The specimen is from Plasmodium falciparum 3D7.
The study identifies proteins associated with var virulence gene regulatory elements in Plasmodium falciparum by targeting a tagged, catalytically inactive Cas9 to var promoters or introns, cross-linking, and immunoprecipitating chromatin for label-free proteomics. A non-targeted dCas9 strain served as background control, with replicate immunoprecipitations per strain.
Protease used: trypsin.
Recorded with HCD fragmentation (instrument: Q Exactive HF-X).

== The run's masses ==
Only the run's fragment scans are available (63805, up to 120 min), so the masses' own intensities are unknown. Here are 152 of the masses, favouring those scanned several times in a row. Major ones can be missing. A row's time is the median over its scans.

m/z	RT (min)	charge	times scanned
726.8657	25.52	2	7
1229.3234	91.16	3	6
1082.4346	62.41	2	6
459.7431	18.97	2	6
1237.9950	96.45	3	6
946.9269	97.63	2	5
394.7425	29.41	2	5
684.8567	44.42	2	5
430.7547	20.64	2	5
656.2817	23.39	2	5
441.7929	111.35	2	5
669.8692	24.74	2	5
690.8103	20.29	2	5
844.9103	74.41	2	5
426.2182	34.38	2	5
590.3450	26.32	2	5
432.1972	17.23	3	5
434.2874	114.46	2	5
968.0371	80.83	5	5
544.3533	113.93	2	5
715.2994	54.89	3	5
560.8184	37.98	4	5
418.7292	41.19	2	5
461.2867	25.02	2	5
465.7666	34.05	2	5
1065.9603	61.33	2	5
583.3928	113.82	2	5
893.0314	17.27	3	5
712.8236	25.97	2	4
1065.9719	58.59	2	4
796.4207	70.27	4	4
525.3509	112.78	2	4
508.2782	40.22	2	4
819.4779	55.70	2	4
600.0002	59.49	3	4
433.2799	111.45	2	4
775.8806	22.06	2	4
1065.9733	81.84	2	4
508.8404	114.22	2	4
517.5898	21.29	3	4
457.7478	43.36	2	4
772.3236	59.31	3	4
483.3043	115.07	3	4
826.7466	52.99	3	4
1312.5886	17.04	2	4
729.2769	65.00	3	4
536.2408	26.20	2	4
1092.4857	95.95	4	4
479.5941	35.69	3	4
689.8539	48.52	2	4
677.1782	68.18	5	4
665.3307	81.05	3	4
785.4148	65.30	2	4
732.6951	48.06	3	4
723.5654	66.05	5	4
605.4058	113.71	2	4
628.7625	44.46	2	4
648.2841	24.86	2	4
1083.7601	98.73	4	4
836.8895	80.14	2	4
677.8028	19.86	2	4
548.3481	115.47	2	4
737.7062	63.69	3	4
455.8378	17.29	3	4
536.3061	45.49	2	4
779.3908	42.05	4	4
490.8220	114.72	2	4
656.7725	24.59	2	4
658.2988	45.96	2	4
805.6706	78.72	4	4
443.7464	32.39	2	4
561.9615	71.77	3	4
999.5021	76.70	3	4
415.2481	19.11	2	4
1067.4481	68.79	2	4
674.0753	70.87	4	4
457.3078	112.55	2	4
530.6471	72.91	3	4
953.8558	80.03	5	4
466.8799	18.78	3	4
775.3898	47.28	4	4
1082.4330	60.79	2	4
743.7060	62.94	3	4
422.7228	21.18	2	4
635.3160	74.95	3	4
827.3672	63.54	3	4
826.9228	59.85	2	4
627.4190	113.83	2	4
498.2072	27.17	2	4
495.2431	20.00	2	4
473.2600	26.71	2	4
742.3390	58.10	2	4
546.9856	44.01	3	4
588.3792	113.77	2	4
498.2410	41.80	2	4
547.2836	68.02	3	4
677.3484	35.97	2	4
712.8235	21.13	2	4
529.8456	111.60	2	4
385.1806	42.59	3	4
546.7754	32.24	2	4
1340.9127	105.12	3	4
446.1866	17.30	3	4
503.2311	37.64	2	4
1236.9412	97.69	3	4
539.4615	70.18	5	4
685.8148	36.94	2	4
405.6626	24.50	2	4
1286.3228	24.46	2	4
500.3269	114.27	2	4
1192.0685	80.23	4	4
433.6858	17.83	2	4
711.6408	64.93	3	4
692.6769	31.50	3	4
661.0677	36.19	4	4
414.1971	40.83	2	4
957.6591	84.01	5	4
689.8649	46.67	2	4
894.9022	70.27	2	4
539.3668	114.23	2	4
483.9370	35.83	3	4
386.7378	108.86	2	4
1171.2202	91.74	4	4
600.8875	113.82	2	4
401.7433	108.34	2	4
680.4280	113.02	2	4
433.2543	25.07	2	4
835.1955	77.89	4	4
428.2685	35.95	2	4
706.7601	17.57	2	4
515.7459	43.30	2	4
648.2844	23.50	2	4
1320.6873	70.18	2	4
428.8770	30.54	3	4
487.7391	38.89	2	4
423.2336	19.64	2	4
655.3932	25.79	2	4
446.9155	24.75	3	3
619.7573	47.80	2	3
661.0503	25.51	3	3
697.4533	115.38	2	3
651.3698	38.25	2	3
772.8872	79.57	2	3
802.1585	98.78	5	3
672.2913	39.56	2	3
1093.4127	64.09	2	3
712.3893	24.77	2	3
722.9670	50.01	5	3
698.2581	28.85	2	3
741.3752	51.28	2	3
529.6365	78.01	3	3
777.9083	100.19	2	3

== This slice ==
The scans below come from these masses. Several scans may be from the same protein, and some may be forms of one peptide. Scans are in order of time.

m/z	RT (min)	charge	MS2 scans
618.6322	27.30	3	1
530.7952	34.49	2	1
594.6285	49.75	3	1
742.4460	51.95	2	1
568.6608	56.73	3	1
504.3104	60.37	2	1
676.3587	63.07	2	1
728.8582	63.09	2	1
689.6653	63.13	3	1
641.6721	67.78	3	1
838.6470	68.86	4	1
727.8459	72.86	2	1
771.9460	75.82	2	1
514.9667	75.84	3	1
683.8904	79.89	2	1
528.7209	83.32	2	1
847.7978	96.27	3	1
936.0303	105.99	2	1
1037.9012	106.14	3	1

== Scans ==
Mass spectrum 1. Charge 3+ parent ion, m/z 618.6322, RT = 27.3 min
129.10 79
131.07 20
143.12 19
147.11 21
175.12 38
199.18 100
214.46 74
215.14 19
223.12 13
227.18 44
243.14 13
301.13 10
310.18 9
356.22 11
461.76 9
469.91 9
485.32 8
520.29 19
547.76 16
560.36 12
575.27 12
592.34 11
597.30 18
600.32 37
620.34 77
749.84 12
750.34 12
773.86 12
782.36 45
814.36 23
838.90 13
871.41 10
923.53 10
Rank 1: LLEEM[Oxidation]KNSEGDFNRR, fairly confident
From: TMEM205-like domain-containing protein (PF3D7_1237700, Q8I546)
Ions assigned: [(175.12, "y_1"), (199.18, "a_2"), (227.18, "b_2"), (356.22, "b_3"), (547.76, "y_9++"), (592.34, "y_4"), (597.30, "parent-CH4SO+++"), (749.84, "y_12++"), (750.34, "y_12++ isotope"), (782.36, "y_13-CH4SO++"), (814.36, "y_13++")]

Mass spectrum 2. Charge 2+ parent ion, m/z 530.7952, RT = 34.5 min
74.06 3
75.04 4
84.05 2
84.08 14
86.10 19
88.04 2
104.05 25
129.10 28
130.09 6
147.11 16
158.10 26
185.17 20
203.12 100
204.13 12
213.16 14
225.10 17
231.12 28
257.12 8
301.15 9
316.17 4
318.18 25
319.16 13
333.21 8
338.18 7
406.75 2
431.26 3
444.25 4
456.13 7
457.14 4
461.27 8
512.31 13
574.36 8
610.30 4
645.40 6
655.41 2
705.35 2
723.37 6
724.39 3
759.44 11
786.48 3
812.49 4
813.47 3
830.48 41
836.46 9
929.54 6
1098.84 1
Rank 1: MVANAIQSVK, confident
From: T-complex protein 1 subunit alpha (PF3D7_1132200, Q8II43)
Ions assigned: [(84.05, "Imm-Q-NH3"), (84.08, "Imm-K-NH3"), (86.10, "Imm-L/I"), (104.05, "Imm-M"), (129.10, "y_1-H2O"), (130.09, "y_1-NH3"), (147.11, "y_1"), (203.12, "a_2"), (231.12, "b_2"), (257.12, "internal ANA"), (333.21, "y_3"), (444.25, "y_4-NH3"), (461.27, "y_4"), (574.36, "y_5"), (645.40, "y_6"), (759.44, "y_7"), (830.48, "y_8"), (929.54, "y_9")]

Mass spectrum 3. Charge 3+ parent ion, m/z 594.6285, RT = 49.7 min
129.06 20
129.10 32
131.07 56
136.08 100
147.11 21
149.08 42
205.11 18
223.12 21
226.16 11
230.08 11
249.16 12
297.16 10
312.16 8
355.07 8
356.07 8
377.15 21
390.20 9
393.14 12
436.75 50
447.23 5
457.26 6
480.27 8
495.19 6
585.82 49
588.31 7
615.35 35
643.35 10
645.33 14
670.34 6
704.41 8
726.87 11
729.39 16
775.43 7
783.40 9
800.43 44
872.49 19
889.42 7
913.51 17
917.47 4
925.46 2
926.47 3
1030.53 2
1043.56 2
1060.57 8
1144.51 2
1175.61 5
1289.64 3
Rank 1: ESLYNDFIANPKNEK, confident
From: TMEM205-like domain-containing protein (PF3D7_1237700, Q8I546)
Ions assigned: [(129.10, "y_1-H2O"), (136.08, "Imm-Y"), (147.11, "y_1"), (312.16, "b_3-H2O"), (377.15, "internal NDF"), (390.20, "y_3"), (393.14, "internal YND"), (447.23, "internal DFIA"), (457.26, "y_8++"), (588.31, "y_10++"), (615.35, "y_5"), (645.33, "y_11++"), (726.87, "y_12++"), (729.39, "y_6"), (783.40, "y_13++"), (800.43, "y_7"), (913.51, "y_8"), (1043.56, "y_9-NH3"), (1060.57, "y_9"), (1175.61, "y_10"), (1289.64, "y_11")]

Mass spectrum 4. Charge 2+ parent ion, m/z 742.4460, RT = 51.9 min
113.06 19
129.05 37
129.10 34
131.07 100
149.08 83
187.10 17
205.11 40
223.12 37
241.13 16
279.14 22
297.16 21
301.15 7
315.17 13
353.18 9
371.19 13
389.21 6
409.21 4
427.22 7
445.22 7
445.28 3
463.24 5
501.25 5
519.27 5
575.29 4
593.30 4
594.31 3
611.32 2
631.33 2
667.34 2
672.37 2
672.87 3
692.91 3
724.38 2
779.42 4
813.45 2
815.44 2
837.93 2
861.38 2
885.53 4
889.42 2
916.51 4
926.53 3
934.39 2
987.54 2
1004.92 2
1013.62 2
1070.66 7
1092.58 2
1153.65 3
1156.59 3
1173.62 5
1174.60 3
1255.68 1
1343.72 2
Rank 1: VSNLGKDVIINIAK, fairly confident
From: T-complex protein 1 subunit alpha (PF3D7_1132200, Q8II43)
Ions assigned: [(129.10, "y_1-H2O"), (301.15, "b_3"), (445.28, "y_4"), (692.91, "y_13++"), (813.45, "b_8"), (885.53, "y_8"), (926.53, "b_9"), (1013.62, "y_9"), (1070.66, "y_10"), (1153.65, "b_11")]

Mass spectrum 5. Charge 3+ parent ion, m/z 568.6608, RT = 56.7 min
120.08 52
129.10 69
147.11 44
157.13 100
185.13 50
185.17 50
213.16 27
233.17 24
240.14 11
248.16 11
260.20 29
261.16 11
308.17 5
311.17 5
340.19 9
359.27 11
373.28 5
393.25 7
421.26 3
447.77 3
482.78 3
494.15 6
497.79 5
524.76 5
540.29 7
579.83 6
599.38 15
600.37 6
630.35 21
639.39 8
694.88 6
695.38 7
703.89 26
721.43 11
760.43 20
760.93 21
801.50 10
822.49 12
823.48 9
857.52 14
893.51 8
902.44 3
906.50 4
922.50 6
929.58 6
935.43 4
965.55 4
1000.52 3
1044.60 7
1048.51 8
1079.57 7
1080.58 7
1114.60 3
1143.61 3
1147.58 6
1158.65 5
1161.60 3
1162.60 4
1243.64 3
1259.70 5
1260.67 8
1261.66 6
Rank 1: ALLFTNDKNTNIVLK, confident
From: ADP/ATP translocase (PF3D7_1037300, Q8IJ34)
Ions assigned: [(120.08, "Imm-F"), (129.10, "y_1-H2O"), (147.11, "y_1"), (157.13, "a_2"), (185.13, "b_2"), (185.17, "internal IV-CO"), (213.16, "internal IV"), (233.17, "internal LF-CO"), (260.20, "y_2"), (261.16, "internal LF"), (359.27, "y_3"), (579.83, "y_10++"), (630.35, "y_11++"), (694.88, "y_12-H2O++"), (695.38, "y_12-NH3++"), (703.89, "y_12++"), (760.43, "y_13++"), (760.93, "y_13++ isotope"), (929.58, "y_8"), (1000.52, "b_9-NH3"), (1158.65, "y_10"), (1259.70, "y_11")]

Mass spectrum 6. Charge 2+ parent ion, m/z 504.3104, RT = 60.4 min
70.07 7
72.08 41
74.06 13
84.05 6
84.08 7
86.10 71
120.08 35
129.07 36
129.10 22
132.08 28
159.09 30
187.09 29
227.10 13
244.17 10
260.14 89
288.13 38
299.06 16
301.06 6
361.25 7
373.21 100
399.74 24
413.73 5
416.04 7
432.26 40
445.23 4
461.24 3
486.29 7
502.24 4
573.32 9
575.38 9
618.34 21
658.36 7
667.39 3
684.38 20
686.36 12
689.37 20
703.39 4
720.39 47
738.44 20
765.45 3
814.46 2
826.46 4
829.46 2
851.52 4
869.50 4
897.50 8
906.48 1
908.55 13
Rank 1: VGIYTLTLK, confident
From: Transmembrane emp24 domain-containing protein, putative (PF3D7_0422100, Q8IFP5)
Ions assigned: [(72.08, "Imm-V"), (74.06, "Imm-T"), (84.08, "Imm-K-NH3"), (86.10, "Imm-L/I"), (129.10, "a_2"), (361.25, "y_3"), (575.38, "y_5"), (738.44, "y_6"), (851.52, "y_7"), (908.55, "y_8")]

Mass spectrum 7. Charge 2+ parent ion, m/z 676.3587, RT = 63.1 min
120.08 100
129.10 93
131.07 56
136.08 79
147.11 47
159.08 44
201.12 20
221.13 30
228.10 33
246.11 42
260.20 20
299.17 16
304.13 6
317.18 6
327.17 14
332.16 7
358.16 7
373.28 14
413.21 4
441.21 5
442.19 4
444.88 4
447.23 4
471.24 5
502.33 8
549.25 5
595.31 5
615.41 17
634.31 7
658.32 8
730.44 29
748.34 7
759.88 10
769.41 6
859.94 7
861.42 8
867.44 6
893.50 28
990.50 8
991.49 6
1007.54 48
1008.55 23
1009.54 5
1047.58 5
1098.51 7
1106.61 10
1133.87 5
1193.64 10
Rank 1: TGSVNYDLEILK, confident
From: Mitochondrial import inner membrane translocase subunit TIM23, putative (PF3D7_1356200, Q8IDE0)
Ions assigned: [(129.10, "y_1-H2O"), (136.08, "Imm-Y"), (147.11, "y_1"), (159.08, "b_2"), (228.10, "b_3-H2O"), (246.11, "b_3"), (260.20, "y_2"), (327.17, "b_4-H2O"), (358.16, "internal DLE"), (373.28, "y_3"), (441.21, "b_5-H2O"), (442.19, "b_5-NH3"), (471.24, "internal DLEI"), (502.33, "y_4"), (615.41, "y_5"), (730.44, "y_6"), (893.50, "y_7"), (1007.54, "y_8"), (1106.61, "y_9"), (1193.64, "y_10")]

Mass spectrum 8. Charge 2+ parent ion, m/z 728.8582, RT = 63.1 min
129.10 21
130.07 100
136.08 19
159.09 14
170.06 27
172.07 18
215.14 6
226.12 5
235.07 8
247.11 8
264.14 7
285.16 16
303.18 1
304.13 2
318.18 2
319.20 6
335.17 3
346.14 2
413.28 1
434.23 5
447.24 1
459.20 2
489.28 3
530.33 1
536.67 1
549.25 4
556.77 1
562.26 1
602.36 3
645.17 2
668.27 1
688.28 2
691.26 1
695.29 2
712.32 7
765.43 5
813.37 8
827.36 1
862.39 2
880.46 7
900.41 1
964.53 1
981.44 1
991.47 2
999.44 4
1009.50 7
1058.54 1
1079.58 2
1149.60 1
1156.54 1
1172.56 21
Rank 1: NGIYEDYLLNSR, confident
From: WD repeat-containing protein (PF3D7_0725300, Q8IBJ8)
Ions assigned: [(136.08, "Imm-Y"), (172.07, "b_2"), (285.16, "b_3"), (489.28, "y_4"), (602.36, "y_5"), (765.43, "y_6"), (880.46, "y_7"), (1009.50, "y_8"), (1172.56, "y_9")]

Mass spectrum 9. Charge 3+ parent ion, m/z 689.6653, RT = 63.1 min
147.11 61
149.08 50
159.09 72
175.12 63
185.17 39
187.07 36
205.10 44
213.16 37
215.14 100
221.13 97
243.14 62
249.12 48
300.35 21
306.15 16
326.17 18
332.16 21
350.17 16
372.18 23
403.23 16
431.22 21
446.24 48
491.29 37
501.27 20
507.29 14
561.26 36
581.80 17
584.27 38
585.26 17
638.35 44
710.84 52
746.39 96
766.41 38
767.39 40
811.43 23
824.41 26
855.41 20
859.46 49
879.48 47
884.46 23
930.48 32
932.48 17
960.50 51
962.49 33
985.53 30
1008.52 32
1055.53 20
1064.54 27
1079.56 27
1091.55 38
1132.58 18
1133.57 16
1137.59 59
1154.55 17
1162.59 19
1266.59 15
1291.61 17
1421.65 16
Rank 1: FGTNNIEEAMTLGKDAAER, confident
From: DNA polymerase (PF3D7_1017000, Q7KQL4)
Ions assigned: [(175.12, "y_1"), (205.10, "b_2"), (306.15, "b_3"), (372.18, "internal IEE"), (446.24, "y_4"), (561.26, "y_5"), (581.80, "y_11++"), (710.84, "y_13++"), (746.39, "y_7"), (767.39, "y_14++"), (824.41, "y_15++"), (859.46, "y_8"), (960.50, "y_9"), (1091.55, "y_10"), (1162.59, "y_11"), (1291.61, "y_12")]

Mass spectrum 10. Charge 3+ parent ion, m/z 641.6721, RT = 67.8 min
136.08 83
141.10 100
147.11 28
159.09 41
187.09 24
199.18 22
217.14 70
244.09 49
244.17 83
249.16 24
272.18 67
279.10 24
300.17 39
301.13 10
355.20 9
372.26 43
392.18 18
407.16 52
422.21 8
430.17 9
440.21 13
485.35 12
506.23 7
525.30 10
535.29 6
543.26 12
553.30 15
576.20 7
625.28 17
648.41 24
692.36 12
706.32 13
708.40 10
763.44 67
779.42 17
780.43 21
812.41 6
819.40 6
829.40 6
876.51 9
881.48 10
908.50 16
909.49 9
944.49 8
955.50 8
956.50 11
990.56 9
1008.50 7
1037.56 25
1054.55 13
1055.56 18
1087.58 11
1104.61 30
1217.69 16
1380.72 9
Rank 1: LWNEYINNIDYIKPK, confident
From: Uncharacterized protein (PF3D7_0402400, Q8I202)
Ions assigned: [(136.08, "Imm-Y"), (147.11, "y_1"), (159.09, "Imm-W"), (244.09, "internal NE"), (244.17, "y_2"), (272.18, "a_2"), (279.10, "internal DY"), (300.17, "b_2"), (301.13, "internal WN"), (372.26, "y_3"), (392.18, "internal IDY"), (407.16, "internal NEY"), (430.17, "internal WNE"), (485.35, "y_4"), (506.23, "internal NIDY"), (543.26, "b_4"), (648.41, "y_5"), (706.32, "b_5"), (763.44, "y_6"), (819.40, "b_6"), (876.51, "y_7"), (990.56, "y_8"), (1087.58, "y_9-NH3"), (1104.61, "y_9"), (1217.69, "y_10")]

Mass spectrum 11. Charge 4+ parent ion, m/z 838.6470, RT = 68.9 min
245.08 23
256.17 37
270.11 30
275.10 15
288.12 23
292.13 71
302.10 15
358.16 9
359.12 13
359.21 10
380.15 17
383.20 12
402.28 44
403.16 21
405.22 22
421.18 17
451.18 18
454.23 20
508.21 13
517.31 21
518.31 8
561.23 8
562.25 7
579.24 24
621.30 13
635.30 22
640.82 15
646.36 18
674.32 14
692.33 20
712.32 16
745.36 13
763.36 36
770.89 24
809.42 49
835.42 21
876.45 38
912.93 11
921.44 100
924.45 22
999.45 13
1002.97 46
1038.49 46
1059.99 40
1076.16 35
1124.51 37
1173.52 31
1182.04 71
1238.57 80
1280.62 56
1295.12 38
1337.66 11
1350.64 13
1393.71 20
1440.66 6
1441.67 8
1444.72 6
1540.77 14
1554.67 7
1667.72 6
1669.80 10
Rank 1: ALASEYQILDENYGDEFINKNDYEDVKR, confident
From: Probable ATP-dependent 6-phosphofructokinase (PF3D7_0915400, Q8I2Z8)
Ions assigned: [(245.08, "internal DE"), (256.17, "b_3"), (270.11, "internal ASE-H2O"), (288.12, "internal ASE"), (292.13, "internal YQ"), (302.10, "internal GDE"), (358.16, "internal LDE"), (359.12, "internal DEN"), (380.15, "internal SEY"), (402.28, "y_3"), (403.16, "internal EYQ-H2O"), (405.22, "y_6++"), (421.18, "internal EYQ"), (451.18, "internal ASEY"), (454.23, "b_5-H2O"), (508.21, "internal SEYQ"), (517.31, "y_4"), (635.30, "b_6"), (640.82, "y_10++"), (646.36, "y_5"), (745.36, "b_7-H2O"), (763.36, "b_7"), (770.89, "y_12++"), (809.42, "y_6"), (835.42, "y_13++"), (876.45, "b_8"), (912.93, "y_15-NH3++"), (921.44, "y_15++"), (924.45, "y_7"), (1002.97, "y_16++"), (1038.49, "y_8"), (1059.99, "y_17++"), (1124.51, "y_18++"), (1173.52, "y_19-NH3++"), (1182.04, "y_19++"), (1238.57, "y_20++"), (1280.62, "y_10"), (1295.12, "y_21++"), (1350.64, "y_22-NH3++"), (1393.71, "y_11"), (1440.66, "y_23++"), (1540.77, "y_12"), (1669.80, "y_13")]

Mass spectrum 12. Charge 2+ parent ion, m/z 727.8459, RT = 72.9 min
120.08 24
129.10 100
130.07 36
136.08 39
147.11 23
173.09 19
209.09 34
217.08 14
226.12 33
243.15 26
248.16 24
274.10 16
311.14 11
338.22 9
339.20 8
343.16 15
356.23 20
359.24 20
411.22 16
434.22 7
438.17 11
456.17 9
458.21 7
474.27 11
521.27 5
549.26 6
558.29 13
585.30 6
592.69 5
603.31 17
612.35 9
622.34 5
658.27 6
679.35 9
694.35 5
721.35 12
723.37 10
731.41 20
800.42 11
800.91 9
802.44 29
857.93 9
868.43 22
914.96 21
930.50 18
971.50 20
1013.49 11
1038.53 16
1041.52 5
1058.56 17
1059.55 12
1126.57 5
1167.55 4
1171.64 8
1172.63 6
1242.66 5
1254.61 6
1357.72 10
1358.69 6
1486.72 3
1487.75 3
Rank 1: EASEGIFYFYTK, confident
From: Transmembrane emp24 domain-containing protein, putative (PF3D7_0422100, Q8IFP5)
Ions assigned: [(120.08, "Imm-F"), (129.10, "y_1-H2O"), (136.08, "Imm-Y"), (147.11, "y_1"), (173.09, "a_2"), (248.16, "y_2"), (274.10, "internal SEG"), (411.22, "y_3"), (456.17, "b_5-H2O"), (458.21, "internal FYF"), (558.29, "y_4"), (721.35, "y_5"), (868.43, "y_6"), (1038.53, "y_8"), (1254.61, "y_10")]

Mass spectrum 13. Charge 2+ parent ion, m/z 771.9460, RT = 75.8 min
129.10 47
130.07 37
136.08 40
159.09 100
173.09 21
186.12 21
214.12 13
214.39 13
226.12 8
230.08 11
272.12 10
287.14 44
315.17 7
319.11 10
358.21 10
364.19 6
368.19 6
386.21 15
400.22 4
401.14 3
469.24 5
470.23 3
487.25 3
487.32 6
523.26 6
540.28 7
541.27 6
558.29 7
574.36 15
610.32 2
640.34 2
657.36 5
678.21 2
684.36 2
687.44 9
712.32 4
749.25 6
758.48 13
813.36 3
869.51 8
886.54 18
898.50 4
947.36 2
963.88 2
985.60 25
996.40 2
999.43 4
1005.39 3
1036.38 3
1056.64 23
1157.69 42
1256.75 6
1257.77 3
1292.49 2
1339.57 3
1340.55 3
Rank 1: TANVTAVQAISNILK, confident
From: T-complex protein 1 subunit alpha (PF3D7_1132200, Q8II43)
Ions assigned: [(129.10, "y_1-H2O"), (173.09, "b_2"), (186.12, "internal NV-CO"), (214.12, "internal NV"), (287.14, "b_3"), (315.17, "internal NVT"), (358.21, "a_4"), (368.19, "b_4-H2O"), (386.21, "b_4"), (400.22, "internal TAVQ"), (469.24, "b_5-H2O"), (470.23, "b_5-NH3"), (487.25, "b_5"), (487.32, "y_4"), (540.28, "b_6-H2O"), (541.27, "b_6-NH3"), (558.29, "b_6"), (574.36, "y_5"), (657.36, "b_7"), (687.44, "y_6"), (758.48, "y_7"), (869.51, "y_8-NH3"), (886.54, "y_8"), (985.60, "y_9"), (1056.64, "y_10"), (1157.69, "y_11")]

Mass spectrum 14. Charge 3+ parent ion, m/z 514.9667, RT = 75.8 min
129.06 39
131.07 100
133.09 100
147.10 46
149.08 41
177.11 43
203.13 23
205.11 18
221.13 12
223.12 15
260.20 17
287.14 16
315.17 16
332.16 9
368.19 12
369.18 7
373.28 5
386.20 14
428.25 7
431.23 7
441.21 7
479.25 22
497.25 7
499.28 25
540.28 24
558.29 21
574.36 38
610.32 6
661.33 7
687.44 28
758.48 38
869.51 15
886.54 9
The same neutral mass as scan 13, at another charge and at about the same time. Shared peaks include that scan's b_3, b_4, b_6, y_5, y_6, y_7 and y_8.
Rank 1: TANVTAVQAISNILK, confident
From: T-complex protein 1 subunit alpha (PF3D7_1132200, Q8II43)
Ions assigned: [(260.20, "y_2"), (287.14, "b_3"), (315.17, "internal NVT"), (368.19, "b_4-H2O"), (369.18, "b_4-NH3"), (373.28, "y_3"), (386.20, "b_4"), (428.25, "internal ISNI"), (540.28, "b_6-H2O"), (558.29, "b_6"), (574.36, "y_5"), (687.44, "y_6"), (758.48, "y_7"), (869.51, "y_8-NH3"), (886.54, "y_8")]

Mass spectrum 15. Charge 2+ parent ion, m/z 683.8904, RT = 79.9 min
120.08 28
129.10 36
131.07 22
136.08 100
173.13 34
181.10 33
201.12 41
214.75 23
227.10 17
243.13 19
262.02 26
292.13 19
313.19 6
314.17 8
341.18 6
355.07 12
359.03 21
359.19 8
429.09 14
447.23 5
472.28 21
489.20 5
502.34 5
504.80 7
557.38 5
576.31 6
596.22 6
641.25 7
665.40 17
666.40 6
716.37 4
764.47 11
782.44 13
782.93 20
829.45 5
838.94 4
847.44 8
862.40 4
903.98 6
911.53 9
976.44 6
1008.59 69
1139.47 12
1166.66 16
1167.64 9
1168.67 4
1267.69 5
Rank 1: VTGTPFVYLLTR, confident
From: DNA polymerase (PF3D7_1017000, Q7KQL4)
Ions assigned: [(120.08, "Imm-F"), (136.08, "Imm-Y"), (173.13, "a_2"), (201.12, "b_2"), (341.18, "b_4-H2O"), (359.19, "b_4"), (502.34, "y_4"), (504.80, "y_8++"), (665.40, "y_5"), (764.47, "y_6"), (847.44, "b_8-H2O"), (911.53, "y_7"), (1008.59, "y_8"), (1166.66, "y_10"), (1267.69, "y_11")]

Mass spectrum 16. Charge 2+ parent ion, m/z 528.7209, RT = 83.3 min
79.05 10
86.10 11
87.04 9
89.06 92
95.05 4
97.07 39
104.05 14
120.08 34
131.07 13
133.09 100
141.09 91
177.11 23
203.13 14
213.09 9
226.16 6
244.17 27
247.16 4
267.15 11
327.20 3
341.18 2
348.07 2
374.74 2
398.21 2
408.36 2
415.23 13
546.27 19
Rank 1: no reliable match

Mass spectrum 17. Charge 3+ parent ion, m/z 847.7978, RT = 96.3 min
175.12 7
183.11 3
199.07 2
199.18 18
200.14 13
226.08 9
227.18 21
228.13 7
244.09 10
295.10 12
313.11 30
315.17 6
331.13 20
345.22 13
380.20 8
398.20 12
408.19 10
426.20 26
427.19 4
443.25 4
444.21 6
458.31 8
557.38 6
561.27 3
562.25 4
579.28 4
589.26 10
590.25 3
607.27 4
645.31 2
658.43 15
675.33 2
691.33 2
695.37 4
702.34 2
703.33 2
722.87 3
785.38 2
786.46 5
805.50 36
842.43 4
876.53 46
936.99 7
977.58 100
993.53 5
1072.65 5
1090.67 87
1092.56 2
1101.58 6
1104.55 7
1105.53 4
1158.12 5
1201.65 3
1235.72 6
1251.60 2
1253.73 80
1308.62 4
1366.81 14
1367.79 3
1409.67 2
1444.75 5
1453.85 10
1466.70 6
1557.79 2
Rank 1: ILLSEISDILNEASEKGQLLEAR, fairly confident
From: Probable ATP-dependent 6-phosphofructokinase (PF3D7_0915400, Q8I2Z8)
Ions assigned: [(175.12, "y_1"), (199.18, "a_2"), (227.18, "b_2"), (722.87, "y_13++"), (786.46, "y_7"), (936.99, "y_17++"), (993.53, "y_18++"), (1092.56, "y_20-H2O++"), (1101.58, "y_20++"), (1158.12, "y_21++"), (1201.65, "y_11"), (1444.75, "y_13"), (1557.79, "y_14")]

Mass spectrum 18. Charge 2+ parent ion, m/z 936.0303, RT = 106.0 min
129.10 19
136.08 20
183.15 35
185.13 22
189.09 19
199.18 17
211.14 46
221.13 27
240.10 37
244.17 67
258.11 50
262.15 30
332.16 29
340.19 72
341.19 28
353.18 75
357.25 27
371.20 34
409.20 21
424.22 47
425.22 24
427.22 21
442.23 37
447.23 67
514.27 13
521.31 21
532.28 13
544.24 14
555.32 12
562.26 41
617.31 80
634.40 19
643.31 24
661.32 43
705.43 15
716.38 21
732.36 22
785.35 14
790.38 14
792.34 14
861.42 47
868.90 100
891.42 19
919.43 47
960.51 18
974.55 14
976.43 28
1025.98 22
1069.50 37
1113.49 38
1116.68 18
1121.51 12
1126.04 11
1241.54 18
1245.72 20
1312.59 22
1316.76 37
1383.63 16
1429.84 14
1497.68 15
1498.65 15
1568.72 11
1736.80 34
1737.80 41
Rank 1: EQLAIAEFAESLLVIPK, confident
From: T-complex protein 1 subunit alpha (PF3D7_1132200, Q8II43)
Ions assigned: [(129.10, "y_1-H2O"), (240.10, "b_2-H2O"), (244.17, "y_2"), (258.11, "b_2"), (353.18, "b_3-H2O"), (357.25, "y_3"), (371.20, "b_3"), (424.22, "b_4-H2O"), (442.23, "b_4"), (555.32, "b_5"), (1116.68, "y_10"), (1245.72, "y_11"), (1316.76, "y_12"), (1429.84, "y_13")]

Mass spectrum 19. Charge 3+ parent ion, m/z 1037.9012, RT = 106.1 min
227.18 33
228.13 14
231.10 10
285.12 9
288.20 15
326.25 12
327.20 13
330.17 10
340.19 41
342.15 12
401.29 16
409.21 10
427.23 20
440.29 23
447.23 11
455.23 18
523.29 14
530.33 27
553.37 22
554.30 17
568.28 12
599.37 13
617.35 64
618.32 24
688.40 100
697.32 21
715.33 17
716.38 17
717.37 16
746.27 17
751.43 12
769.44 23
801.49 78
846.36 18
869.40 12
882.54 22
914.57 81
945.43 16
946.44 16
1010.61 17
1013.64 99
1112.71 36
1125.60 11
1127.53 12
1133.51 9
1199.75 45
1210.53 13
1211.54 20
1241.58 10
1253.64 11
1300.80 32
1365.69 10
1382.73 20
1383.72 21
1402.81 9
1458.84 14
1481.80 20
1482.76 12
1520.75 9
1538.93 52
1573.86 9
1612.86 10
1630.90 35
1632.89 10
Rank 1: ILVNLSELQDQEVGDGTTSVVLLASELLR, confident
From: T-complex protein 1 subunit alpha (PF3D7_1132200, Q8II43)
Ions assigned: [(227.18, "b_2"), (228.13, "internal NL"), (288.20, "y_2"), (326.25, "b_3"), (327.20, "internal LVN"), (330.17, "internal LSE"), (401.29, "y_3"), (440.29, "b_4"), (530.33, "y_4"), (553.37, "b_5"), (617.35, "y_5"), (688.40, "y_6"), (751.43, "b_7-H2O"), (769.44, "b_7"), (801.49, "y_7"), (882.54, "b_8"), (914.57, "y_8"), (1013.64, "y_9"), (1112.71, "y_10"), (1125.60, "b_10"), (1199.75, "y_11"), (1300.80, "y_12"), (1365.69, "b_12-NH3"), (1382.73, "b_12"), (1458.84, "y_14"), (1481.80, "b_13"), (1573.86, "y_15"), (1612.86, "y_16-H2O"), (1630.90, "y_16")]

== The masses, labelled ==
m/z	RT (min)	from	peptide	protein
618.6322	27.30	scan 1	LLEEM[Oxidation]KNSEGDFNRR	TMEM205-like domain-containing protein (Q8I546)
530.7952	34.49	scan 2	MVANAIQSVK	T-complex protein 1 subunit alpha (Q8II43)
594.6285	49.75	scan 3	ESLYNDFIANPKNEK	TMEM205-like domain-containing protein (Q8I546)
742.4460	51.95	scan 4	VSNLGKDVIINIAK	T-complex protein 1 subunit alpha (Q8II43)
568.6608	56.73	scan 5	ALLFTNDKNTNIVLK	ADP/ATP translocase (Q8IJ34)
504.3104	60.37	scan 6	VGIYTLTLK	Transmembrane emp24 domain-containing protein, putative (Q8IFP5)
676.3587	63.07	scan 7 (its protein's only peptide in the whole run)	TGSVNYDLEILK	Mitochondrial import inner membrane translocase subunit TIM23, putative (Q8IDE0) (rests on one peptide)
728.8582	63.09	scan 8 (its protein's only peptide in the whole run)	NGIYEDYLLNSR	WD repeat-containing protein (Q8IBJ8) (rests on one peptide)
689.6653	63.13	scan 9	FGTNNIEEAMTLGKDAAER	DNA polymerase (Q7KQL4)
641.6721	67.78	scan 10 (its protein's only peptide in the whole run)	LWNEYINNIDYIKPK	Uncharacterized protein (Q8I202) (rests on one peptide)
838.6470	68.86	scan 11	ALASEYQILDENYGDEFINKNDYEDVKR	Probable ATP-dependent 6-phosphofructokinase (Q8I2Z8)
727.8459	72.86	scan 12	EASEGIFYFYTK	Transmembrane emp24 domain-containing protein, putative (Q8IFP5)
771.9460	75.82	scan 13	TANVTAVQAISNILK	T-complex protein 1 subunit alpha (Q8II43)
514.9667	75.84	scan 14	TANVTAVQAISNILK	T-complex protein 1 subunit alpha (Q8II43)
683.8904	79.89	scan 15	VTGTPFVYLLTR	DNA polymerase (Q7KQL4)
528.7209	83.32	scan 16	no label	-
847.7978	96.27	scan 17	ILLSEISDILNEASEKGQLLEAR	Probable ATP-dependent 6-phosphofructokinase (Q8I2Z8)
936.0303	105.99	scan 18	EQLAIAEFAESLLVIPK	T-complex protein 1 subunit alpha (Q8II43)
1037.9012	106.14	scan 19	ILVNLSELQDQEVGDGTTSVVLLASELLR	T-complex protein 1 subunit alpha (Q8II43)

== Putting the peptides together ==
- Scans 1 and 3: 2 peptides of TMEM205-like domain-containing protein (PF3D7_1237700, Q8I546). These scans cover residues 84-98 and 160-174 of its 210 residues.
- Scans 2, 4, 13, 14, 18 and 19: 5 peptides of T-complex protein 1 subunit alpha (PF3D7_1132200, Q8II43). These scans cover residues 17-31, 72-100, 138-151, 169-178 and 432-448 of its 544 residues.
- Scans 6 and 12: 2 peptides of Transmembrane emp24 domain-containing protein, putative (PF3D7_0422100, Q8IFP5). These scans cover residues 263-274 and 276-284 of its 385 residues.
- Scans 9 and 15: 2 peptides of DNA polymerase (PF3D7_1017000, Q7KQL4). These scans cover residues 532-543 and 761-779 of its 1094 residues.
- Scans 11 and 17: 2 peptides of Probable ATP-dependent 6-phosphofructokinase (PF3D7_0915400, Q8I2Z8). These scans cover residues 125-152 and 1099-1121 of its 1418 residues.